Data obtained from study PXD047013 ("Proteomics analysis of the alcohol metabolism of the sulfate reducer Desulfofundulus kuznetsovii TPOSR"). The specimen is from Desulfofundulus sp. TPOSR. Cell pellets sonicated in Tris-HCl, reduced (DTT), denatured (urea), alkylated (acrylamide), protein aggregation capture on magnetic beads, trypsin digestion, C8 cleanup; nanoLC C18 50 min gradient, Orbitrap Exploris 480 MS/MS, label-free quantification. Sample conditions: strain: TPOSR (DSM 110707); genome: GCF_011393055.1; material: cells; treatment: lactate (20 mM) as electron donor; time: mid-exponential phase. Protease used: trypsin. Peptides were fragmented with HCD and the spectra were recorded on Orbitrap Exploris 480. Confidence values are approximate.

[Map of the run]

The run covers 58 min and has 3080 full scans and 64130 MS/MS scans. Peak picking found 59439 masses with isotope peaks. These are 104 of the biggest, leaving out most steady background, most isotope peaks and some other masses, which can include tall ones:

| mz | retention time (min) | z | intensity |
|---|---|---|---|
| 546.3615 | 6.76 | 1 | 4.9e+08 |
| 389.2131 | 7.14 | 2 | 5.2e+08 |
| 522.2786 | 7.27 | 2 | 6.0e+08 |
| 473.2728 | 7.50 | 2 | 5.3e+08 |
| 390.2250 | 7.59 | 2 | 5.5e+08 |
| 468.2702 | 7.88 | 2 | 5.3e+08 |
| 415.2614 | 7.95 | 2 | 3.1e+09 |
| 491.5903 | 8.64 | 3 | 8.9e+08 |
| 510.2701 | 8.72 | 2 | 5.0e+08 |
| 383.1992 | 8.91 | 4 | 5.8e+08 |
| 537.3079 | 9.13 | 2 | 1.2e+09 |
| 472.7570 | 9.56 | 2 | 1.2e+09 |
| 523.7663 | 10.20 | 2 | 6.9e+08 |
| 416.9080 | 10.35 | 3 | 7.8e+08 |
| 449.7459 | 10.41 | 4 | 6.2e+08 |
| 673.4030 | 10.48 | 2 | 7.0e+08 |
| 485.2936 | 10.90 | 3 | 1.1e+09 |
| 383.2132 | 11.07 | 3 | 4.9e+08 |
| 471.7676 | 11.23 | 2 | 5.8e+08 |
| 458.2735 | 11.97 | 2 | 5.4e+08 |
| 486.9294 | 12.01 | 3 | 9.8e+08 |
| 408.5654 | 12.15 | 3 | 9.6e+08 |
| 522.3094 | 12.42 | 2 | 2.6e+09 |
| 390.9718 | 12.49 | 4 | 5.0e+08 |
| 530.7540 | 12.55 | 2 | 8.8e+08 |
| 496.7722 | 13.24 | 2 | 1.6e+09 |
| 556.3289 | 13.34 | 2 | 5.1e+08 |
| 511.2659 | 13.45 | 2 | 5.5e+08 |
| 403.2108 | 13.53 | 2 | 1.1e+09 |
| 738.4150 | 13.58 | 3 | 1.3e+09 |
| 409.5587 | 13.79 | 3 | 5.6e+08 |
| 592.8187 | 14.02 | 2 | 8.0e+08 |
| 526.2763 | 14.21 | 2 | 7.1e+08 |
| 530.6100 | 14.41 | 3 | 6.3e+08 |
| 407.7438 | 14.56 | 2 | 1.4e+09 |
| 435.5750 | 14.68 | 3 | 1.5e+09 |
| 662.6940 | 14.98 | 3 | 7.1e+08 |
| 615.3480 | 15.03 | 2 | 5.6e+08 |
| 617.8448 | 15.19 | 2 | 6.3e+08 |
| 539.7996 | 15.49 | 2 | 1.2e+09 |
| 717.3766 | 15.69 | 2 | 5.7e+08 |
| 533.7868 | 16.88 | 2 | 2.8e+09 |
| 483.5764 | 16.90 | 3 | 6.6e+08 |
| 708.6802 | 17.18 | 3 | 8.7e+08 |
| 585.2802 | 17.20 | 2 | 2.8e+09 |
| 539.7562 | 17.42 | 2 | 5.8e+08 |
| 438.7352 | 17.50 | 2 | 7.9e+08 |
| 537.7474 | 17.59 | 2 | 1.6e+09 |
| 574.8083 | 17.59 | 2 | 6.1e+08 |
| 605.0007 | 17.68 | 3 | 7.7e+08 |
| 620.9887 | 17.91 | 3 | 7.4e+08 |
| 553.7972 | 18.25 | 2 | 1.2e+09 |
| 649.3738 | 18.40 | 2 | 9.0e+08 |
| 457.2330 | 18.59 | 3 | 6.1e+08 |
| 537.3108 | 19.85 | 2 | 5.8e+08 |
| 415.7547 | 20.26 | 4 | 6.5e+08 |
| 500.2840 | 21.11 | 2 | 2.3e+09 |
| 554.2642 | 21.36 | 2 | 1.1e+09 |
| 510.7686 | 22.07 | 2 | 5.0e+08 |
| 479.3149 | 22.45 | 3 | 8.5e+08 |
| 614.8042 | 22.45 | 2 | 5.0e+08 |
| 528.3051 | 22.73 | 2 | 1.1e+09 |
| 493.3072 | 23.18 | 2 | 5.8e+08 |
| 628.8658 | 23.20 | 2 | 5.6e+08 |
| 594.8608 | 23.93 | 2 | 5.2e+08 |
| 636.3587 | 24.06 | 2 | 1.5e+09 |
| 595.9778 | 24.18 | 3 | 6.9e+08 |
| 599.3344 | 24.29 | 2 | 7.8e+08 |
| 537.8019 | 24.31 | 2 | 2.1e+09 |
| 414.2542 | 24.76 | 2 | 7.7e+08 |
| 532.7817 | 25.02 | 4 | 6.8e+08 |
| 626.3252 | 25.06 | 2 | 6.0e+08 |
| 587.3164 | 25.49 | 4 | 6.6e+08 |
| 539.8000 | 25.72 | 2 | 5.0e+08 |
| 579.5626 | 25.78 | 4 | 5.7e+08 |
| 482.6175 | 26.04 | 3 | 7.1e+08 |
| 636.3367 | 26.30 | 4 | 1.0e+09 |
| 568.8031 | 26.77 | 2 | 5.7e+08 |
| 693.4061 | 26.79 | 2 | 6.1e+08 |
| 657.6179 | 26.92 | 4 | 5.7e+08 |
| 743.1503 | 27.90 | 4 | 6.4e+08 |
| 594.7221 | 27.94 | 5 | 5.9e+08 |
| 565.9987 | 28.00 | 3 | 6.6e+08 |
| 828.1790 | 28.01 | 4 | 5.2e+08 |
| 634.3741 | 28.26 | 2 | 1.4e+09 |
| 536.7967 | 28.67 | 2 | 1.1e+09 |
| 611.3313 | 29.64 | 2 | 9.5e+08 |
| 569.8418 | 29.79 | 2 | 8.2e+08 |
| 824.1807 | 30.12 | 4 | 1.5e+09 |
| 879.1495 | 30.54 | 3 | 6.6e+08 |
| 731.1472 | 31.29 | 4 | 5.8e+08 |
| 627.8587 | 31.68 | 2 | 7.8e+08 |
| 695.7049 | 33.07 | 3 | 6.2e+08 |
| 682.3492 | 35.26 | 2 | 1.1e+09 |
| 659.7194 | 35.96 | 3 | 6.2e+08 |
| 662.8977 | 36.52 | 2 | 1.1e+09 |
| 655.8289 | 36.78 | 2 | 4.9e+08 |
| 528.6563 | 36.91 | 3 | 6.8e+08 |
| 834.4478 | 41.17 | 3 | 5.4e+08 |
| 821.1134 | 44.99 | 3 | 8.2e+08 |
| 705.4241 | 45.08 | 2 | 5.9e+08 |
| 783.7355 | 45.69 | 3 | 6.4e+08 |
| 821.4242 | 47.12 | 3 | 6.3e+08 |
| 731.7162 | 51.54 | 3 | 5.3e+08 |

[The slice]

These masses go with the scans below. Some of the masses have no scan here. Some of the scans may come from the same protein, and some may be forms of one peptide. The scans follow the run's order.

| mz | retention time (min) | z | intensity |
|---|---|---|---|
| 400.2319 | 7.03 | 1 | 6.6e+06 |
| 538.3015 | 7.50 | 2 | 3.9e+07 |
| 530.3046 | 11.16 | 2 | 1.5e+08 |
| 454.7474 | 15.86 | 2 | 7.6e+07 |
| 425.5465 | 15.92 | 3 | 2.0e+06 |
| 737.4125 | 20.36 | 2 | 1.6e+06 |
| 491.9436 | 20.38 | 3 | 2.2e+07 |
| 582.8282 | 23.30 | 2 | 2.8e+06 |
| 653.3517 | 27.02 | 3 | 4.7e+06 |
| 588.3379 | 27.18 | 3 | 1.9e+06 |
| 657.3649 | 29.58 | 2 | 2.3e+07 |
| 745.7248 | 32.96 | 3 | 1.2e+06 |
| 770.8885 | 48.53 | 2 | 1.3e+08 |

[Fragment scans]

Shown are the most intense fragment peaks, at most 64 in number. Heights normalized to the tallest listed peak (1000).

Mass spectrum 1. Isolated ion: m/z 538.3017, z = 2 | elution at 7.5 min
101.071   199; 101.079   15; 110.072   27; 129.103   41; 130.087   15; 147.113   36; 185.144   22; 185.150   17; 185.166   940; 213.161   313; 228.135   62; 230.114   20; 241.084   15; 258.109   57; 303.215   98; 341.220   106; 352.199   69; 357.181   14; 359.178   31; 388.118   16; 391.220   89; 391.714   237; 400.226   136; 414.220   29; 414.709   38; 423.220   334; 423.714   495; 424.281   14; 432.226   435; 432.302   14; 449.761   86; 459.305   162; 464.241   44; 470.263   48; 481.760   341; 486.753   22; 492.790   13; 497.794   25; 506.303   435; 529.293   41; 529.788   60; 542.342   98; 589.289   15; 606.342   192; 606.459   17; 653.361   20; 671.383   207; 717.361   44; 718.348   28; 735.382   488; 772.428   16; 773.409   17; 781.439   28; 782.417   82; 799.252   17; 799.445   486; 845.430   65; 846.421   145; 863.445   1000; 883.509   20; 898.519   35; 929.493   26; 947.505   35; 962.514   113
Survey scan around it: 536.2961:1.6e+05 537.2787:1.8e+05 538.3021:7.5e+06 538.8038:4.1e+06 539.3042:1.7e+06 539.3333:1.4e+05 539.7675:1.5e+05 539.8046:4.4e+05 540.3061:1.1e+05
Top candidate: LVQEM(ox)GVRK
Confidence in the match: high, 99%
Not ruled out: n/a
From: L-lactate dehydrogenase complex protein LldG (SAMN02745219_00335, A0A1M6B7G7, Desulfofundulus thermosubterraneus)
Ions assigned:
101.071   199 <imm. Q>; 101.079   15 <unknown>; 110.072   27 <unknown>; 129.103   41 <y_1-H2O>; 130.087   15 <y_1-NH3>; 147.113   36 <y_1>; 185.144   22 <unknown>; 185.150   17 <unknown>; 185.166   940 <a_2>; 213.161   313 <b_2>; 228.135   62 <int VQ>; 230.114   20 <int QE-CO>; 241.084   15 <unknown>; 258.109   57 <int QE>; 303.215   98 <y_2>; 341.220   106 <b_3>; 352.199   69 <unknown>; 357.181   14 <int VQE>; 359.178   31 <unknown>; 388.118   16 <unknown>; 391.220   89 <unknown>; 391.714   237 <unknown>; 400.226   136 <y_7-CH4SO++>; 414.220   29 <unknown>; 414.709   38 <unknown>; 423.220   334 <y_7-H2O++>; 423.714   495 <y_7-NH3++>; 424.281   14 <unknown>; 432.226   435 <y_7++>; 432.302   14 <unknown>; 449.761   86 <y_8-CH4SO++>; 459.305   162 <y_4>; 464.241   44 <unknown>; 470.263   48 <b_4>; 481.760   341 <y_8++>; 486.753   22 <unknown>; 492.790   13 <unknown>; 497.794   25 <unknown>; 506.303   435 <precursor-CH4SO++>; 529.293   41 <precursor-H2O++>; 529.788   60 <precursor-NH3++>; 542.342   98 <y_5-CH4SO>; 589.289   15 <unknown>; 606.342   192 <y_5>; 606.459   17 <unknown>; 653.361   20 <unknown>; 671.383   207 <y_6-CH4SO>; 717.361   44 <unknown>; 718.348   28 <unknown>; 735.382   488 <y_6>; 772.428   16 <unknown>; 773.409   17 <unknown>; 781.439   28 <unknown>; 782.417   82 <unknown>; 799.252   17 <unknown>; 799.445   486 <y_7-CH4SO>; 845.430   65 <y_7-H2O>; 846.421   145 <y_7-NH3>; 863.445   1000 <y_7>; 883.509   20 <unknown>; 898.519   35 <y_8-CH4SO>; 929.493   26 <b_8>; 947.505   35 <unknown>; 962.514   113 <y_8>

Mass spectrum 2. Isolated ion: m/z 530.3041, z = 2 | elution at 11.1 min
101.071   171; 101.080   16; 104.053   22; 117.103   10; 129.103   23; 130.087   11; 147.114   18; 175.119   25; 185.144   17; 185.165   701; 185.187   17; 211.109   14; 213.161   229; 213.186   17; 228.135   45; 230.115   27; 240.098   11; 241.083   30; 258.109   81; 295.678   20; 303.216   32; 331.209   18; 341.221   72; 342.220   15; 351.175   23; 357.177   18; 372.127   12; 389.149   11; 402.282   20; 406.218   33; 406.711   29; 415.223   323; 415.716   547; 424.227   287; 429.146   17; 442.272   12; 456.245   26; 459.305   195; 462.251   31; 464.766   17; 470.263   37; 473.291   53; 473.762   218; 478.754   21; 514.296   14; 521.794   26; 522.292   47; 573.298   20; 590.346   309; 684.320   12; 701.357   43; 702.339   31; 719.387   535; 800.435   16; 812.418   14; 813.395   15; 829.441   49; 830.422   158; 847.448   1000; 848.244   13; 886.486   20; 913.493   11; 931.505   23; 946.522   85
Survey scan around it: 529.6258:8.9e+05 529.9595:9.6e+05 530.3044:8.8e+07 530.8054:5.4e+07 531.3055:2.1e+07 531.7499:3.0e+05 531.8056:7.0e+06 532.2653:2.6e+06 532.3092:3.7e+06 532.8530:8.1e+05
Relative to scan 1, this peptide measures about 16.00 Da lighter. Recurring here: scan 1's b_2, b_3, b_4, y_1, y_2 and y_4. Shifted by that mass, divided by the ion's charge: scan 1's b_8 to 913.493, y_5 to 590.346, y_6 to 719.387, y_7 to 847.448, y_7++ to 424.227.
Top candidate: LVQEMGVRK
Confidence in the match: high, 99%
Not ruled out: n/a
From: L-lactate dehydrogenase complex protein LldG (SAMN02745219_00335, A0A1M6B7G7, Desulfofundulus thermosubterraneus)
Ions assigned:
101.071   171 <imm. Q>; 101.080   16 <unknown>; 104.053   22 <imm. M>; 117.103   10 <unknown>; 129.103   23 <y_1-H2O>; 130.087   11 <y_1-NH3>; 147.114   18 <y_1>; 175.119   25 <unknown>; 185.144   17 <unknown>; 185.165   701 <a_2>; 185.187   17 <unknown>; 211.109   14 <unknown>; 213.161   229 <b_2>; 213.186   17 <unknown>; 228.135   45 <int VQ>; 230.115   27 <int QE-CO>; 240.098   11 <int QE-H2O>; 241.083   30 <unknown>; 258.109   81 <int QE>; 295.678   20 <y_5++>; 303.216   32 <y_2>; 331.209   18 <unknown>; 341.221   72 <b_3>; 342.220   15 <unknown>; 351.175   23 <unknown>; 357.177   18 <int VQE>; 372.127   12 <unknown>; 389.149   11 <int QEM>; 402.282   20 <y_3>; 406.218   33 <unknown>; 406.711   29 <unknown>; 415.223   323 <y_7-H2O++>; 415.716   547 <y_7-NH3++>; 424.227   287 <y_7++>; 429.146   17 <unknown>; 442.272   12 <y_4-NH3>; 456.245   26 <unknown>; 459.305   195 <y_4>; 462.251   31 <unknown>; 464.766   17 <unknown>; 470.263   37 <b_4>; 473.291   53 <unknown>; 473.762   218 <y_8++>; 478.754   21 <unknown>; 514.296   14 <unknown>; 521.794   26 <precursor-NH3++>; 522.292   47 <unknown>; 573.298   20 <unknown>; 590.346   309 <y_5>; 684.320   12 <unknown>; 701.357   43 <unknown>; 702.339   31 <unknown>; 719.387   535 <y_6>; 800.435   16 <unknown>; 812.418   14 <unknown>; 813.395   15 <unknown>; 829.441   49 <y_7-H2O>; 830.422   158 <y_7-NH3>; 847.448   1000 <y_7>; 848.244   13 <unknown>; 886.486   20 <unknown>; 913.493   11 <b_8>; 931.505   23 <unknown>; 946.522   85 <y_8>

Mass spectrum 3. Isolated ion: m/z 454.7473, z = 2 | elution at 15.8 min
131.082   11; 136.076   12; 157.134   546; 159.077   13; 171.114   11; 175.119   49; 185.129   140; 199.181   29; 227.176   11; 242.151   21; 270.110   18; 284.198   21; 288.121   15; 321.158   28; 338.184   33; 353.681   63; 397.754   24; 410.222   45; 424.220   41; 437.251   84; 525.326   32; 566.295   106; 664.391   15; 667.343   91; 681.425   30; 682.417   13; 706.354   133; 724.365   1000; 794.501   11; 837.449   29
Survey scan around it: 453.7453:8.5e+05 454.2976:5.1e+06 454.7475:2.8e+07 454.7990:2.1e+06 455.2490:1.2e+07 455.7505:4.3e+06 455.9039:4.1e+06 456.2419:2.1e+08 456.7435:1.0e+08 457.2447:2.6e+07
Top candidate: ALGTEVYR
Confidence in the match: high, 99%
Not ruled out: n/a
From: L-lactate dehydrogenase complex protein LldG (SAMN02745219_00335, A0A1M6B7G7, Desulfofundulus thermosubterraneus)
Ions assigned:
131.082   11 <int GT-CO>; 136.076   12 <imm. Y>; 157.134   546 <a_2>; 159.077   13 <int GT>; 171.114   11 <int LG>; 175.119   49 <y_1>; 185.129   140 <b_2>; 199.181   29 <unknown>; 227.176   11 <unknown>; 242.151   21 <b_3>; 270.110   18 <int GTE-H2O>; 284.198   21 <unknown>; 288.121   15 <int GTE>; 321.158   28 <y_2-NH3>; 338.184   33 <y_2>; 353.681   63 <y_6-H2O++>; 397.754   24 <unknown>; 410.222   45 <y_7-H2O++>; 424.220   41 <unknown>; 437.251   84 <y_3>; 525.326   32 <unknown>; 566.295   106 <y_4>; 664.391   15 <unknown>; 667.343   91 <y_5>; 681.425   30 <unknown>; 682.417   13 <unknown>; 706.354   133 <y_6-H2O>; 724.365   1000 <y_6>; 794.501   11 <unknown>; 837.449   29 <y_7>

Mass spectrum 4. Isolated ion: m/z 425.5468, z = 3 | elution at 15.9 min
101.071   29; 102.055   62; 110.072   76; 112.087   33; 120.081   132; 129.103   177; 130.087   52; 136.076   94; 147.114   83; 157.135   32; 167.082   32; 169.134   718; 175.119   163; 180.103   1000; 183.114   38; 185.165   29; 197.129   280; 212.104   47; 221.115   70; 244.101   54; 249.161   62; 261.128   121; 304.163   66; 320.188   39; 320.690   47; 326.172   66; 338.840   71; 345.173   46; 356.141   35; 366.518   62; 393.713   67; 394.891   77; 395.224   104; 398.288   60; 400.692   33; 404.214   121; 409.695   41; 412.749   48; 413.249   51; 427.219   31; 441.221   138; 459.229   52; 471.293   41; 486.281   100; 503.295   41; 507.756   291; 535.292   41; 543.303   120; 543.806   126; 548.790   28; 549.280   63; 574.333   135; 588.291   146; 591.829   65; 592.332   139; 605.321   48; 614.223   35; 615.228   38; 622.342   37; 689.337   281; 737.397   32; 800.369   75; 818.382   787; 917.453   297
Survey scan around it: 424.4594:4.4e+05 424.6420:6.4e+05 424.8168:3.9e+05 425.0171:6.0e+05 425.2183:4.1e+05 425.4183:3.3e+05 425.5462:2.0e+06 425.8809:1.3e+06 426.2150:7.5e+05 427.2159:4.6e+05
Top candidate: LM(ox)PVETFHER
Confidence in the match: high, 99%
Not ruled out: n/a
From: Malate/lactate/ureidoglycolate dehydrogenase, LDH2 family (SAMN02745219_00780, A0A1M6CWV7, Desulfofundulus thermosubterraneus)
Ions assigned:
101.071   29 <unknown>; 102.055   62 <imm. E>; 110.072   76 <imm. H>; 112.087   33 <imm. R-NH3>; 120.081   132 <imm. F>; 129.103   177 <unknown>; 130.087   52 <unknown>; 136.076   94 <unknown>; 147.114   83 <unknown>; 157.135   32 <unknown>; 167.082   32 <unknown>; 169.134   718 <unknown>; 175.119   163 <y_1>; 180.103   1000 <unknown>; 183.114   38 <unknown>; 185.165   29 <unknown>; 197.129   280 <b_2-CH4SO>; 212.104   47 <unknown>; 221.115   70 <y_3++>; 244.101   54 <unknown>; 249.161   62 <unknown>; 261.128   121 <b_2>; 304.163   66 <y_2>; 320.188   39 <unknown>; 320.690   47 <unknown>; 326.172   66 <int PVE>; 338.840   71 <y_8+++>; 345.173   46 <y_5++>; 356.141   35 <unknown>; 366.518   62 <unknown>; 393.713   67 <unknown>; 394.891   77 <unknown>; 395.224   104 <unknown>; 398.288   60 <unknown>; 400.692   33 <y_6-H2O++>; 404.214   121 <precursor-CH4SO+++>; 409.695   41 <y_6++>; 412.749   48 <unknown>; 413.249   51 <unknown>; 427.219   31 <int PVET>; 441.221   138 <y_3>; 459.229   52 <y_7++>; 471.293   41 <unknown>; 486.281   100 <unknown>; 503.295   41 <unknown>; 507.756   291 <y_8++>; 535.292   41 <unknown>; 543.303   120 <unknown>; 543.806   126 <unknown>; 548.790   28 <unknown>; 549.280   63 <unknown>; 574.333   135 <unknown>; 588.291   146 <y_4>; 591.829   65 <unknown>; 592.332   139 <unknown>; 605.321   48 <unknown>; 614.223   35 <unknown>; 615.228   38 <unknown>; 622.342   37 <unknown>; 689.337   281 <y_5>; 737.397   32 <unknown>; 800.369   75 <y_6-H2O>; 818.382   787 <y_6>; 917.453   297 <y_7>

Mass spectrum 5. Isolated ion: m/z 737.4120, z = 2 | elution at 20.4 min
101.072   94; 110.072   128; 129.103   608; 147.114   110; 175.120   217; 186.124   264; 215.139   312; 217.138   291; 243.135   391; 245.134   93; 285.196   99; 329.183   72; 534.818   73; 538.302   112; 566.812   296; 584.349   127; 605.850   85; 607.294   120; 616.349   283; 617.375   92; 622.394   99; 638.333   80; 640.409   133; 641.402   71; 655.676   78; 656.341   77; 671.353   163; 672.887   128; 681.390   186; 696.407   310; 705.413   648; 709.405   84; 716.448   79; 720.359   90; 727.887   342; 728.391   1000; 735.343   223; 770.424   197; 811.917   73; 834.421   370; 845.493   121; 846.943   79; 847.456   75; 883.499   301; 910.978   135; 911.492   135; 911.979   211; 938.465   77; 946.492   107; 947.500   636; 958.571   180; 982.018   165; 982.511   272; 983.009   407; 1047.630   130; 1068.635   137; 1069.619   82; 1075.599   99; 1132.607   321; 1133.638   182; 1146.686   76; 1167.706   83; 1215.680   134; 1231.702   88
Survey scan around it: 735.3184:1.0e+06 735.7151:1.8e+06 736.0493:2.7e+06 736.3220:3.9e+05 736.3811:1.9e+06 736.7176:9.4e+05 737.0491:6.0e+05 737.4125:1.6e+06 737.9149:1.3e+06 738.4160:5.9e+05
Top candidate: ELVGKLVQEM(ox)GVR
Confidence in the match: high, 99%
Not ruled out: n/a
From: L-lactate dehydrogenase complex protein LldG (SAMN02745219_00335, A0A1M6B7G7, Desulfofundulus thermosubterraneus)
Ions assigned:
101.072   94 <imm. Q>; 110.072   128 <unknown>; 129.103   608 <unknown>; 147.114   110 <unknown>; 175.120   217 <y_1>; 186.124   264 <unknown>; 215.139   312 <a_2>; 217.138   291 <unknown>; 243.135   391 <b_2>; 245.134   93 <unknown>; 285.196   99 <int VGK>; 329.183   72 <unknown>; 534.818   73 <unknown>; 538.302   112 <y_9++>; 566.812   296 <y_10++>; 584.349   127 <y_11-CH4SO++>; 605.850   85 <unknown>; 607.294   120 <y_5>; 616.349   283 <y_11++>; 617.375   92 <unknown>; 622.394   99 <b_6-H2O>; 638.333   80 <unknown>; 640.409   133 <b_6>; 641.402   71 <unknown>; 655.676   78 <unknown>; 656.341   77 <unknown>; 671.353   163 <y_6-CH4SO>; 672.887   128 <y_12++>; 681.390   186 <unknown>; 696.407   310 <unknown>; 705.413   648 <precursor-CH4SO++>; 709.405   84 <unknown>; 716.448   79 <unknown>; 720.359   90 <unknown>; 727.887   342 <unknown>; 728.391   1000 <precursor-H2O++>; 735.343   223 <y_6>; 770.424   197 <y_7-CH4SO>; 811.917   73 <unknown>; 834.421   370 <y_7>; 845.493   121 <unknown>; 846.943   79 <unknown>; 847.456   75 <unknown>; 883.499   301 <y_8-CH4SO>; 910.978   135 <unknown>; 911.492   135 <unknown>; 911.979   211 <unknown>; 938.465   77 <unknown>; 946.492   107 <unknown>; 947.500   636 <y_8>; 958.571   180 <unknown>; 982.018   165 <unknown>; 982.511   272 <unknown>; 983.009   407 <unknown>; 1047.630   130 <unknown>; 1068.635   137 <unknown>; 1069.619   82 <unknown>; 1075.599   99 <y_9>; 1132.607   321 <y_10>; 1133.638   182 <unknown>; 1146.686   76 <unknown>; 1167.706   83 <unknown>; 1215.680   134 <unknown>; 1231.702   88 <y_11>

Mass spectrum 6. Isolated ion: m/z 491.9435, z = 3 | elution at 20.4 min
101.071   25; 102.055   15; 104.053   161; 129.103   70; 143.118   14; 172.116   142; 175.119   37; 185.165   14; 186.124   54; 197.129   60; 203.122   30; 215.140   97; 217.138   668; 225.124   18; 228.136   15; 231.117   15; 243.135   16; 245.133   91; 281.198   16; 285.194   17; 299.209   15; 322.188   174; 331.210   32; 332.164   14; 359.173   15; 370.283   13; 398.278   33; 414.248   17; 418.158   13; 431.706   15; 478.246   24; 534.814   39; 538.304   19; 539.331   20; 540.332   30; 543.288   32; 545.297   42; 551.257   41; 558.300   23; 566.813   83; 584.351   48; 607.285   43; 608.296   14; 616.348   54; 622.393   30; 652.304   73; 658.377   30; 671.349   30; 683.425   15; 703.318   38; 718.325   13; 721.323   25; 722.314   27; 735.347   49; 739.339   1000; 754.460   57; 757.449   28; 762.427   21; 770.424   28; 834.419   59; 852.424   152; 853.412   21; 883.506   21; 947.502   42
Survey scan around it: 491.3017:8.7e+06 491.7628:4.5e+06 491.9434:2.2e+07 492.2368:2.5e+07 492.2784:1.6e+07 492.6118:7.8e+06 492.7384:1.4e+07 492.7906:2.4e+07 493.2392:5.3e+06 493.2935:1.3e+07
The same neutral mass as scan 5, at another charge and at about the same time. The peaks in common include that scan's y_1, y_5, y_6, y_7, y_8, y_9++, y_10++ and y_11++.
Top candidate: ELVGKLVQEM(ox)GVR
Confidence in the match: high, 99%
Not ruled out: n/a
From: L-lactate dehydrogenase complex protein LldG (SAMN02745219_00335, A0A1M6B7G7, Desulfofundulus thermosubterraneus)
Ions assigned:
101.071   25 <imm. Q>; 102.055   15 <a_1>; 104.053   161 <imm. M>; 129.103   70 <unknown>; 143.118   14 <unknown>; 172.116   142 <unknown>; 175.119   37 <y_1>; 185.165   14 <unknown>; 186.124   54 <unknown>; 197.129   60 <unknown>; 203.122   30 <unknown>; 215.140   97 <a_2>; 217.138   668 <unknown>; 225.124   18 <b_2-H2O>; 228.136   15 <unknown>; 231.117   15 <y_4-NH3++>; 243.135   16 <b_2>; 245.133   91 <unknown>; 281.198   16 <unknown>; 285.194   17 <int VGK>; 299.209   15 <int GKL>; 322.188   174 <unknown>; 331.210   32 <y_3>; 332.164   14 <unknown>; 359.173   15 <y_6-H2O++>; 370.283   13 <unknown>; 398.278   33 <int LVGK>; 414.248   17 <y_4-CH4SO>; 418.158   13 <unknown>; 431.706   15 <unknown>; 478.246   24 <y_4>; 534.814   39 <y_10-CH4SO++>; 538.304   19 <y_9++>; 539.331   20 <unknown>; 540.332   30 <unknown>; 543.288   32 <y_5-CH4SO>; 545.297   42 <unknown>; 551.257   41 <unknown>; 558.300   23 <y_10-NH3++>; 566.813   83 <y_10++>; 584.351   48 <y_11-CH4SO++>; 607.285   43 <y_5>; 608.296   14 <unknown>; 616.348   54 <y_11++>; 622.393   30 <b_6-H2O>; 652.304   73 <unknown>; 658.377   30 <unknown>; 671.349   30 <y_6-CH4SO>; 683.425   15 <unknown>; 703.318   38 <unknown>; 718.325   13 <y_6-NH3>; 721.323   25 <unknown>; 722.314   27 <unknown>; 735.347   49 <y_6>; 739.339   1000 <unknown>; 754.460   57 <unknown>; 757.449   28 <unknown>; 762.427   21 <unknown>; 770.424   28 <y_7-CH4SO>; 834.419   59 <y_7>; 852.424   152 <unknown>; 853.412   21 <unknown>; 883.506   21 <y_8-CH4SO>; 947.502   42 <y_8>

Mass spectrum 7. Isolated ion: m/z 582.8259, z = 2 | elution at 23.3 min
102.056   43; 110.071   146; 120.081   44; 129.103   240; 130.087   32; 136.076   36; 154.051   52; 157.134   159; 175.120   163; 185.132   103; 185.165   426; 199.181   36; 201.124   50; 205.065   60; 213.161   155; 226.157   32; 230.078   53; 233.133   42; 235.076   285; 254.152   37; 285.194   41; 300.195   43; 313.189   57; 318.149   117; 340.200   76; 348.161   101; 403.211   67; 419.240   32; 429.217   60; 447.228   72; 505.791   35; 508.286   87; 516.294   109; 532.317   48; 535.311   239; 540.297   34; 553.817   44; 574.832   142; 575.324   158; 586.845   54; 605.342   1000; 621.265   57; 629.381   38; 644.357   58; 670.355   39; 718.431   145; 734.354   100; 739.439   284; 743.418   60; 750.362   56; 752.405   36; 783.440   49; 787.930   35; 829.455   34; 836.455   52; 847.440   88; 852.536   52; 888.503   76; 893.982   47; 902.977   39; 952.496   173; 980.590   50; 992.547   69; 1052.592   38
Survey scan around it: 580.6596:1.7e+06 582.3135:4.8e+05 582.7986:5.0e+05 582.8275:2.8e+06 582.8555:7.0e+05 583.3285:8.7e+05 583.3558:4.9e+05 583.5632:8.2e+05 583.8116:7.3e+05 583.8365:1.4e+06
Top candidate: LVSM(ox)LPPAHLA
Confidence in the match: high, 99%
Not ruled out: n/a
From: L-lactate dehydrogenase complex protein LldG (SAMN02745219_00335, A0A1M6B7G7, Desulfofundulus thermosubterraneus)
Ions assigned:
102.056   43 <unknown>; 110.071   146 <imm. H>; 120.081   44 <unknown>; 129.103   240 <unknown>; 130.087   32 <unknown>; 136.076   36 <unknown>; 154.051   52 <unknown>; 157.134   159 <unknown>; 175.120   163 <unknown>; 185.132   103 <unknown>; 185.165   426 <a_2>; 199.181   36 <unknown>; 201.124   50 <unknown>; 205.065   60 <unknown>; 213.161   155 <b_2>; 226.157   32 <unknown>; 230.078   53 <unknown>; 233.133   42 <unknown>; 235.076   285 <unknown>; 254.152   37 <unknown>; 285.194   41 <unknown>; 300.195   43 <b_3>; 313.189   57 <unknown>; 318.149   117 <unknown>; 340.200   76 <y_3>; 348.161   101 <int SM(ox)L>; 403.211   67 <int PPAH>; 419.240   32 <int PAHL>; 429.217   60 <b_4-H2O>; 447.228   72 <b_4>; 505.791   35 <unknown>; 508.286   87 <y_5>; 516.294   109 <int PPAHL>; 532.317   48 <unknown>; 535.311   239 <unknown>; 540.297   34 <unknown>; 553.817   44 <unknown>; 574.832   142 <unknown>; 575.324   158 <unknown>; 586.845   54 <unknown>; 605.342   1000 <y_6>; 621.265   57 <unknown>; 629.381   38 <unknown>; 644.357   58 <unknown>; 670.355   39 <unknown>; 718.431   145 <y_7>; 734.354   100 <unknown>; 739.439   284 <unknown>; 743.418   60 <unknown>; 750.362   56 <unknown>; 752.405   36 <unknown>; 783.440   49 <unknown>; 787.930   35 <unknown>; 829.455   34 <unknown>; 836.455   52 <unknown>; 847.440   88 <unknown>; 852.536   52 <unknown>; 888.503   76 <y_9-CH4SO>; 893.982   47 <unknown>; 902.977   39 <unknown>; 952.496   173 <y_9>; 980.590   50 <unknown>; 992.547   69 <unknown>; 1052.592   38 <unknown>

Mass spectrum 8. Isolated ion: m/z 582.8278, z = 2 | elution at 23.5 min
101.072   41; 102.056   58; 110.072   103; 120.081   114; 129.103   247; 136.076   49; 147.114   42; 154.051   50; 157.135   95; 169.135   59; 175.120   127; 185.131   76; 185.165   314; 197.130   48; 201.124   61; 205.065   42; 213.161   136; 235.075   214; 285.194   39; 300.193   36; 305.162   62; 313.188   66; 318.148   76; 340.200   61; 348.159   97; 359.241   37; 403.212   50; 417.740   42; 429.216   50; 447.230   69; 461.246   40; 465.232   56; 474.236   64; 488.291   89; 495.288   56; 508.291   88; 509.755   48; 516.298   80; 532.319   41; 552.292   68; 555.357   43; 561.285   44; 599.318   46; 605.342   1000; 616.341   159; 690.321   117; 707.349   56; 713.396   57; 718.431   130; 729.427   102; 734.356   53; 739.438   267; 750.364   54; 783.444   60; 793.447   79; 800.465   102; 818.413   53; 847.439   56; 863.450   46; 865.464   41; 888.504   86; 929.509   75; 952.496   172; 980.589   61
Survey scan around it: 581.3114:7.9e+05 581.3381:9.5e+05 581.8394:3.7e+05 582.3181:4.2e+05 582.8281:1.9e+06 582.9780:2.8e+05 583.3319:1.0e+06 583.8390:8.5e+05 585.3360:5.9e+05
Same precursor as scan 7 and at about the same time. The peaks in common include scan 7's b_2, b_3, b_4, y_3, y_5, y_6, y_7 and y_9.
Top candidate: LVSM(ox)LPPAHLA
Confidence in the match: high, 99%
Not ruled out: n/a
From: L-lactate dehydrogenase complex protein LldG (SAMN02745219_00335, A0A1M6B7G7, Desulfofundulus thermosubterraneus)
Ions assigned:
101.072   41 <unknown>; 102.056   58 <unknown>; 110.072   103 <imm. H>; 120.081   114 <unknown>; 129.103   247 <unknown>; 136.076   49 <unknown>; 147.114   42 <unknown>; 154.051   50 <unknown>; 157.135   95 <unknown>; 169.135   59 <unknown>; 175.120   127 <unknown>; 185.131   76 <y_2-H2O>; 185.165   314 <a_2>; 197.130   48 <unknown>; 201.124   61 <unknown>; 205.065   42 <unknown>; 213.161   136 <b_2>; 235.075   214 <unknown>; 285.194   39 <unknown>; 300.193   36 <b_3>; 305.162   62 <unknown>; 313.188   66 <unknown>; 318.148   76 <unknown>; 340.200   61 <y_3>; 348.159   97 <int SM(ox)L>; 359.241   37 <unknown>; 403.212   50 <int PPAH>; 417.740   42 <unknown>; 429.216   50 <b_4-H2O>; 447.230   69 <b_4>; 461.246   40 <unknown>; 465.232   56 <unknown>; 474.236   64 <unknown>; 488.291   89 <unknown>; 495.288   56 <unknown>; 508.291   88 <y_5>; 509.755   48 <unknown>; 516.298   80 <int PPAHL>; 532.319   41 <unknown>; 552.292   68 <unknown>; 555.357   43 <unknown>; 561.285   44 <unknown>; 599.318   46 <unknown>; 605.342   1000 <y_6>; 616.341   159 <unknown>; 690.321   117 <unknown>; 707.349   56 <unknown>; 713.396   57 <unknown>; 718.431   130 <y_7>; 729.427   102 <unknown>; 734.356   53 <unknown>; 739.438   267 <unknown>; 750.364   54 <unknown>; 783.444   60 <unknown>; 793.447   79 <unknown>; 800.465   102 <unknown>; 818.413   53 <unknown>; 847.439   56 <unknown>; 863.450   46 <unknown>; 865.464   41 <y_8>; 888.504   86 <unknown>; 929.509   75 <unknown>; 952.496   172 <y_9>; 980.589   61 <unknown>

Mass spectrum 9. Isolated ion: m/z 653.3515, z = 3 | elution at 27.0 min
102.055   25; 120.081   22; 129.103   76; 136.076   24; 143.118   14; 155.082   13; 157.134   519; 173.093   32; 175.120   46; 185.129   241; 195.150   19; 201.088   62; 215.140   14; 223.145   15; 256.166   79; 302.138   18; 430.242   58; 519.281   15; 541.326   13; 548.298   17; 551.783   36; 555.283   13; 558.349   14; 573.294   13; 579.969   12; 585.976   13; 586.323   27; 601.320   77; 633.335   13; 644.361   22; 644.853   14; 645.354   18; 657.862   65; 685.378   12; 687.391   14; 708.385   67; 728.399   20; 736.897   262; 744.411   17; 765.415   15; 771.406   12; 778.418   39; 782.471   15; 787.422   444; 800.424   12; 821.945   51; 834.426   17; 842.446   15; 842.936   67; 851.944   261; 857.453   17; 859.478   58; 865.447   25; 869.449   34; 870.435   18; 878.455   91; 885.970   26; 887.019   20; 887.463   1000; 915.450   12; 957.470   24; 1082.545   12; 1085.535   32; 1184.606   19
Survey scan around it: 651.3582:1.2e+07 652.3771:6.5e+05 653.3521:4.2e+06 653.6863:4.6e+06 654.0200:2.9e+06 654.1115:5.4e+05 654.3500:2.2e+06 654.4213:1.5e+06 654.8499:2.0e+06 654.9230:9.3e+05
Top candidate: AIAETGTLVQDATEINRR
Confidence in the match: high, 99%
Not ruled out: n/a
From: L-lactate dehydrogenase complex protein LldG (SAMN02745219_00335, A0A1M6B7G7, Desulfofundulus thermosubterraneus)
Ions assigned:
102.055   25 <imm. E>; 120.081   22 <unknown>; 129.103   76 <unknown>; 136.076   24 <unknown>; 143.118   14 <unknown>; 155.082   13 <int AT-H2O>; 157.134   519 <a_2>; 173.093   32 <int AT>; 175.120   46 <y_1>; 185.129   241 <b_2>; 195.150   19 <unknown>; 201.088   62 <int AE>; 215.140   14 <int TL>; 223.145   15 <unknown>; 256.166   79 <b_3>; 302.138   18 <int AET>; 430.242   58 <y_7++>; 519.281   15 <unknown>; 541.326   13 <y_4-NH3>; 548.298   17 <unknown>; 551.783   36 <y_9++>; 555.283   13 <unknown>; 558.349   14 <y_4>; 573.294   13 <unknown>; 579.969   12 <unknown>; 585.976   13 <unknown>; 586.323   27 <unknown>; 601.320   77 <y_10++>; 633.335   13 <unknown>; 644.361   22 <unknown>; 644.853   14 <unknown>; 645.354   18 <unknown>; 657.862   65 <y_11++>; 685.378   12 <unknown>; 687.391   14 <y_5>; 708.385   67 <y_12++>; 728.399   20 <unknown>; 736.897   262 <y_13++>; 744.411   17 <unknown>; 765.415   15 <unknown>; 771.406   12 <y_6-NH3>; 778.418   39 <y_14-H2O++>; 782.471   15 <unknown>; 787.422   444 <y_14++>; 800.424   12 <unknown>; 821.945   51 <unknown>; 834.426   17 <unknown>; 842.446   15 <y_7-NH3>; 842.936   67 <y_15-H2O++>; 851.944   261 <y_15++>; 857.453   17 <unknown>; 859.478   58 <y_7>; 865.447   25 <unknown>; 869.449   34 <unknown>; 870.435   18 <unknown>; 878.455   91 <y_16-H2O++>; 885.970   26 <unknown>; 887.019   20 <unknown>; 887.463   1000 <y_16++>; 915.450   12 <unknown>; 957.470   24 <y_8-NH3>; 1082.545   12 <b_11-NH3>; 1085.535   32 <y_9-NH3>; 1184.606   19 <y_10-NH3>

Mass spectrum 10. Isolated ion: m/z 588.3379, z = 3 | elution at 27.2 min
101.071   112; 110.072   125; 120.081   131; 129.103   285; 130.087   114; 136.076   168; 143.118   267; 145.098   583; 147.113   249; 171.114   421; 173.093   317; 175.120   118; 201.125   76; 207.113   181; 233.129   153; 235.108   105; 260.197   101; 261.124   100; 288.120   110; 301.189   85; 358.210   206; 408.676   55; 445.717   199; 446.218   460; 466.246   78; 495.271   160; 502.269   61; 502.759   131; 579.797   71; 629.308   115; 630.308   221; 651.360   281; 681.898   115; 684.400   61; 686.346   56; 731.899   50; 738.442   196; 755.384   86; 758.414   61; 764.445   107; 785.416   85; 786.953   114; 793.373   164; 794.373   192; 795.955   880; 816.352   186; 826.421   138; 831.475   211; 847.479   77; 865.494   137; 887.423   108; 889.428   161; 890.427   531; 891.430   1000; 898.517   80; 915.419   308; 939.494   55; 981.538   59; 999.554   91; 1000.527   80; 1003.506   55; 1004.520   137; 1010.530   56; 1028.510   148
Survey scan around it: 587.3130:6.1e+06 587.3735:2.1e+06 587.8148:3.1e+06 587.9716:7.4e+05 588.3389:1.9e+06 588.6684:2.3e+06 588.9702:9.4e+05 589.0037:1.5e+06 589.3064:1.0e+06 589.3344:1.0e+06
Top candidate: TADIERVLTIGVHGPGK
Confidence in the match: fairly high, 90%
Not ruled out: n/a
From: L-lactate dehydrogenase complex protein LldG (SAMN02745219_00335, A0A1M6B7G7, Desulfofundulus thermosubterraneus)
Ions assigned:
101.071   112 <unknown>; 110.072   125 <imm. H>; 120.081   131 <unknown>; 129.103   285 <y_1-H2O>; 130.087   114 <y_1-NH3>; 136.076   168 <unknown>; 143.118   267 <unknown>; 145.098   583 <a_2>; 147.113   249 <y_1>; 171.114   421 <unknown>; 173.093   317 <b_2>; 175.120   118 <unknown>; 201.125   76 <unknown>; 207.113   181 <unknown>; 233.129   153 <unknown>; 235.108   105 <unknown>; 260.197   101 <unknown>; 261.124   100 <unknown>; 288.120   110 <b_3>; 301.189   85 <y_3>; 358.210   206 <y_4>; 408.676   55 <unknown>; 445.717   199 <unknown>; 446.218   460 <unknown>; 466.246   78 <unknown>; 495.271   160 <y_5>; 502.269   61 <unknown>; 502.759   131 <unknown>; 579.797   71 <unknown>; 629.308   115 <unknown>; 630.308   221 <unknown>; 651.360   281 <y_7>; 681.898   115 <y_13++>; 684.400   61 <unknown>; 686.346   56 <b_6>; 731.899   50 <unknown>; 738.442   196 <y_14++>; 755.384   86 <unknown>; 758.414   61 <unknown>; 764.445   107 <y_8>; 785.416   85 <b_7>; 786.953   114 <y_15-H2O++>; 793.373   164 <unknown>; 794.373   192 <unknown>; 795.955   880 <y_15++>; 816.352   186 <unknown>; 826.421   138 <unknown>; 831.475   211 <y_16++>; 847.479   77 <y_9-H2O>; 865.494   137 <y_9>; 887.423   108 <unknown>; 889.428   161 <unknown>; 890.427   531 <unknown>; 891.430   1000 <unknown>; 898.517   80 <unknown>; 915.419   308 <unknown>; 939.494   55 <unknown>; 981.538   59 <b_9-H2O>; 999.554   91 <b_9>; 1000.527   80 <unknown>; 1003.506   55 <unknown>; 1004.520   137 <unknown>; 1010.530   56 <unknown>; 1028.510   148 <unknown>

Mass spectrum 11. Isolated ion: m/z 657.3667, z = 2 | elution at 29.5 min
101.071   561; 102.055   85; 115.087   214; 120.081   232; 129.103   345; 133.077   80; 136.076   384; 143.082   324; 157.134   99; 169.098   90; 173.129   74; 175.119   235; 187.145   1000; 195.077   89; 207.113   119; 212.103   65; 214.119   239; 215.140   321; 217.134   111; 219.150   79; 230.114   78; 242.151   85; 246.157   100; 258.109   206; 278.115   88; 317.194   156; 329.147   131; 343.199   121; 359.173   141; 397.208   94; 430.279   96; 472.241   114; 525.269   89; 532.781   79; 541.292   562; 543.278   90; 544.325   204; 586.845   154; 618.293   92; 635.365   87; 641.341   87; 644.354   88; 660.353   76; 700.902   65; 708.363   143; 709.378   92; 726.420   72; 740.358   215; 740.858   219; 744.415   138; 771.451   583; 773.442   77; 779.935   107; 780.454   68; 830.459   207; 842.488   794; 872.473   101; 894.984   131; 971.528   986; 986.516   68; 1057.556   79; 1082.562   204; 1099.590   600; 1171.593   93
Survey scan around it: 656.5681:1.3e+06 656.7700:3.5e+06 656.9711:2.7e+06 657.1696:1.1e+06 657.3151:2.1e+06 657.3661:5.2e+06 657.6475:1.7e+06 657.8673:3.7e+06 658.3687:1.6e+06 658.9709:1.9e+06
Top candidate: TLQEAINNLAAR
Confidence in the match: high, 99%
Not ruled out: n/a
From: L-lactate dehydrogenase complex protein LldG (SAMN02745219_00335, A0A1M6B7G7, Desulfofundulus thermosubterraneus)
Ions assigned:
101.071   561 <imm. Q>; 102.055   85 <imm. E>; 115.087   214 <int AA-CO>; 120.081   232 <unknown>; 129.103   345 <unknown>; 133.077   80 <unknown>; 136.076   384 <unknown>; 143.082   324 <int AA>; 157.134   99 <unknown>; 169.098   90 <unknown>; 173.129   74 <unknown>; 175.119   235 <y_1>; 187.145   1000 <a_2>; 195.077   89 <unknown>; 207.113   119 <unknown>; 212.103   65 <unknown>; 214.119   239 <unknown>; 215.140   321 <b_2>; 217.134   111 <unknown>; 219.150   79 <unknown>; 230.114   78 <int QE-CO>; 242.151   85 <int LQ>; 246.157   100 <y_2>; 258.109   206 <int QE>; 278.115   88 <unknown>; 317.194   156 <y_3>; 329.147   131 <int QEA>; 343.199   121 <b_3>; 359.173   141 <unknown>; 397.208   94 <unknown>; 430.279   96 <y_4>; 472.241   114 <b_4>; 525.269   89 <b_5-H2O>; 532.781   79 <unknown>; 541.292   562 <y_10-H2O++>; 543.278   90 <b_5>; 544.325   204 <y_5>; 586.845   154 <unknown>; 618.293   92 <unknown>; 635.365   87 <unknown>; 641.341   87 <y_6-NH3>; 644.354   88 <unknown>; 660.353   76 <unknown>; 700.902   65 <unknown>; 708.363   143 <unknown>; 709.378   92 <unknown>; 726.420   72 <unknown>; 740.358   215 <unknown>; 740.858   219 <unknown>; 744.415   138 <unknown>; 771.451   583 <y_7>; 773.442   77 <unknown>; 779.935   107 <unknown>; 780.454   68 <unknown>; 830.459   207 <unknown>; 842.488   794 <y_8>; 872.473   101 <unknown>; 894.984   131 <unknown>; 971.528   986 <y_9>; 986.516   68 <unknown>; 1057.556   79 <unknown>; 1082.562   204 <y_10-NH3>; 1099.590   600 <y_10>; 1171.593   93 <unknown>

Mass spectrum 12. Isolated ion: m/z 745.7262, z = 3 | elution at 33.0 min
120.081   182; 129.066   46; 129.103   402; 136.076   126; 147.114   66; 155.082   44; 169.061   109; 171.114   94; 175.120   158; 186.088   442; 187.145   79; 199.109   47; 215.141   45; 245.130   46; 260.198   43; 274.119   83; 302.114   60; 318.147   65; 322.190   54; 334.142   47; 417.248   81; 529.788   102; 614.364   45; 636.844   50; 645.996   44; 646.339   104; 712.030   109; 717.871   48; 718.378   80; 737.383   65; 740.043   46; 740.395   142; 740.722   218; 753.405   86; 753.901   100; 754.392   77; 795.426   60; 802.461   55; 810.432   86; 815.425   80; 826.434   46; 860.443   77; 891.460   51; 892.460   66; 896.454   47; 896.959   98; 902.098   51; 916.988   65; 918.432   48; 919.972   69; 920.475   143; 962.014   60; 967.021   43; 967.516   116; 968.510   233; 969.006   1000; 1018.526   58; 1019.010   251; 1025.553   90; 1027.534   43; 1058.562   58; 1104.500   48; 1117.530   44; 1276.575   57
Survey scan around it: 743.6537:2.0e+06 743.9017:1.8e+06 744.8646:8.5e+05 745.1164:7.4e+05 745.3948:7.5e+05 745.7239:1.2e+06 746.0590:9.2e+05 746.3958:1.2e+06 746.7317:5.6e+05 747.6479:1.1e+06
Top candidate: GQIPGYLAFVSGPSRTADIER selected as M+1
Confidence in the match: fairly high, 90%
Not ruled out: n/a
From: L-lactate dehydrogenase complex protein LldG (SAMN02745219_00335, A0A1M6B7G7, Desulfofundulus thermosubterraneus)
Ions assigned:
120.081   182 <imm. F>; 129.066   46 <unknown>; 129.103   402 <unknown>; 136.076   126 <imm. Y>; 147.114   66 <unknown>; 155.082   44 <unknown>; 169.061   109 <b_2-NH3>; 171.114   94 <unknown>; 175.120   158 <y_1>; 186.088   442 <b_2>; 187.145   79 <unknown>; 199.109   47 <unknown>; 215.141   45 <unknown>; 245.130   46 <unknown>; 260.198   43 <unknown>; 274.119   83 <unknown>; 302.114   60 <unknown>; 318.147   65 <int PGY>; 322.190   54 <unknown>; 334.142   47 <unknown>; 417.248   81 <y_3>; 529.788   102 <unknown>; 614.364   45 <unknown>; 636.844   50 <unknown>; 645.996   44 <unknown>; 646.339   104 <unknown>; 712.030   109 <unknown>; 717.871   48 <y_13++>; 718.378   80 <y_13++ isotope>; 737.383   65 <unknown>; 740.043   46 <unknown>; 740.395   142 <unknown>; 740.722   218 <unknown>; 753.405   86 <unknown>; 753.901   100 <unknown>; 754.392   77 <unknown>; 795.426   60 <unknown>; 802.461   55 <unknown>; 810.432   86 <unknown>; 815.425   80 <unknown>; 826.434   46 <unknown>; 860.443   77 <y_7>; 891.460   51 <y_16++>; 892.460   66 <unknown>; 896.454   47 <unknown>; 896.959   98 <unknown>; 902.098   51 <unknown>; 916.988   65 <unknown>; 918.432   48 <unknown>; 919.972   69 <y_17++>; 920.475   143 <y_17++ isotope>; 962.014   60 <unknown>; 967.021   43 <unknown>; 967.516   116 <unknown>; 968.510   233 <y_18++>; 969.006   1000 <y_18++ isotope>; 1018.526   58 <unknown>; 1019.010   251 <unknown>; 1025.553   90 <unknown>; 1027.534   43 <y_9-NH3>; 1058.562   58 <unknown>; 1104.500   48 <unknown>; 1117.530   44 <unknown>; 1276.575   57 <unknown>

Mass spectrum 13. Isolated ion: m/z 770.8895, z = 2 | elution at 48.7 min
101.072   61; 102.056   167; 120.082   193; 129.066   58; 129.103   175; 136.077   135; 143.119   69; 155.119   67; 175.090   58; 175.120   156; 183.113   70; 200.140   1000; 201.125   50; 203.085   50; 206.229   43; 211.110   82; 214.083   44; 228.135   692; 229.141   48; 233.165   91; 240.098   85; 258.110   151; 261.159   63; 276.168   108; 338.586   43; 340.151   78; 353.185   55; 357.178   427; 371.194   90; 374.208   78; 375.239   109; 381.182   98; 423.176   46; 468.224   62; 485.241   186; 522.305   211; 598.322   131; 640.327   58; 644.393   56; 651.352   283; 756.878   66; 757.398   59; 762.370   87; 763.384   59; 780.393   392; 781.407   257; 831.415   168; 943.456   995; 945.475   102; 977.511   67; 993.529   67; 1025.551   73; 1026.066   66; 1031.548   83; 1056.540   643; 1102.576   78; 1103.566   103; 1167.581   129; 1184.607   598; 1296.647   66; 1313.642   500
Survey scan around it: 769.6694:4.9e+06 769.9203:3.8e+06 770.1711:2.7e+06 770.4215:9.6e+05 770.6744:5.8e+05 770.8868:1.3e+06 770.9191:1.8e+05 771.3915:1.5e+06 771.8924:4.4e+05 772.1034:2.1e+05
Top candidate: NLEQLYEEFVTR
Confidence in the match: high, 99%
Not ruled out: n/a
From: L-lactate dehydrogenase complex protein LldG (SAMN02745219_00335, A0A1M6B7G7, Desulfofundulus thermosubterraneus)
Ions assigned:
101.072   61 <imm. Q>; 102.056   167 <imm. E>; 120.082   193 <imm. F>; 129.066   58 <unknown>; 129.103   175 <unknown>; 136.077   135 <imm. Y>; 143.119   69 <unknown>; 155.119   67 <unknown>; 175.090   58 <unknown>; 175.120   156 <y_1>; 183.113   70 <int VT-H2O>; 200.140   1000 <a_2>; 201.125   50 <int VT>; 203.085   50 <unknown>; 206.229   43 <unknown>; 211.110   82 <b_2-NH3>; 214.083   44 <unknown>; 228.135   692 <b_2>; 229.141   48 <b_2 isotope>; 233.165   91 <unknown>; 240.098   85 <int EQ-H2O>; 258.110   151 <int EQ>; 261.159   63 <unknown>; 276.168   108 <y_2>; 338.586   43 <unknown>; 340.151   78 <b_3-NH3>; 353.185   55 <int LEQ-H2O>; 357.178   427 <b_3>; 371.194   90 <int LEQ>; 374.208   78 <unknown>; 375.239   109 <y_3>; 381.182   98 <unknown>; 423.176   46 <unknown>; 468.224   62 <unknown>; 485.241   186 <b_4>; 522.305   211 <y_4>; 598.322   131 <b_5>; 640.327   58 <unknown>; 644.393   56 <unknown>; 651.352   283 <y_5>; 756.878   66 <unknown>; 757.398   59 <unknown>; 762.370   87 <precursor-NH3++>; 763.384   59 <unknown>; 780.393   392 <y_6>; 781.407   257 <unknown>; 831.415   168 <unknown>; 943.456   995 <y_7>; 945.475   102 <unknown>; 977.511   67 <unknown>; 993.529   67 <unknown>; 1025.551   73 <unknown>; 1026.066   66 <unknown>; 1031.548   83 <unknown>; 1056.540   643 <y_8>; 1102.576   78 <unknown>; 1103.566   103 <unknown>; 1167.581   129 <y_9-NH3>; 1184.607   598 <y_9>; 1296.647   66 <unknown>; 1313.642   500 <y_10>

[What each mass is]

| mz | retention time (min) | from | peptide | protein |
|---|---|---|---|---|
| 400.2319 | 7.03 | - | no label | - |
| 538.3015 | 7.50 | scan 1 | LVQEM(ox)GVRK | L-lactate dehydrogenase complex protein LldG (A0A1M6B7G7) |
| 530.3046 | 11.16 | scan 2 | LVQEMGVRK | L-lactate dehydrogenase complex protein LldG (A0A1M6B7G7) |
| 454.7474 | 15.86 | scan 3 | ALGTEVYR | L-lactate dehydrogenase complex protein LldG (A0A1M6B7G7) |
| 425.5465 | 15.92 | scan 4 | LM(ox)PVETFHER | Malate/lactate/ureidoglycolate dehydrogenase, LDH2 family (A0A1M6CWV7) |
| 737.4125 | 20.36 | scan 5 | ELVGKLVQEM(ox)GVR | L-lactate dehydrogenase complex protein LldG (A0A1M6B7G7) |
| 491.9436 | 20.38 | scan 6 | ELVGKLVQEM(ox)GVR | L-lactate dehydrogenase complex protein LldG (A0A1M6B7G7) |
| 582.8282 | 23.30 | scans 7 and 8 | LVSM(ox)LPPAHLA | L-lactate dehydrogenase complex protein LldG (A0A1M6B7G7) |
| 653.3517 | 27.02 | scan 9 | AIAETGTLVQDATEINRR | L-lactate dehydrogenase complex protein LldG (A0A1M6B7G7) |
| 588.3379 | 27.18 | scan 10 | TADIERVLTIGVHGPGK | L-lactate dehydrogenase complex protein LldG (A0A1M6B7G7) |
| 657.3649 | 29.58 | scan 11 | TLQEAINNLAAR | L-lactate dehydrogenase complex protein LldG (A0A1M6B7G7) |
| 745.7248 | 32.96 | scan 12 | GQIPGYLAFVSGPSRTADIER selected as M+1 | L-lactate dehydrogenase complex protein LldG (A0A1M6B7G7) |
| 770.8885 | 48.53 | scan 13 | NLEQLYEEFVTR | L-lactate dehydrogenase complex protein LldG (A0A1M6B7G7) |

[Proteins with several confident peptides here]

- Scans 1, 2, 3, 5, 6, 7, 8, 9, 10, 11, 12 and 13: 9 peptides of L-lactate dehydrogenase complex protein LldG (SAMN02745219_00335, A0A1M6B7G7, Desulfofundulus thermosubterraneus). These scans cover residues 14-25, 28-35, 44-57, 104-132 and 142-185 of its 199 residues.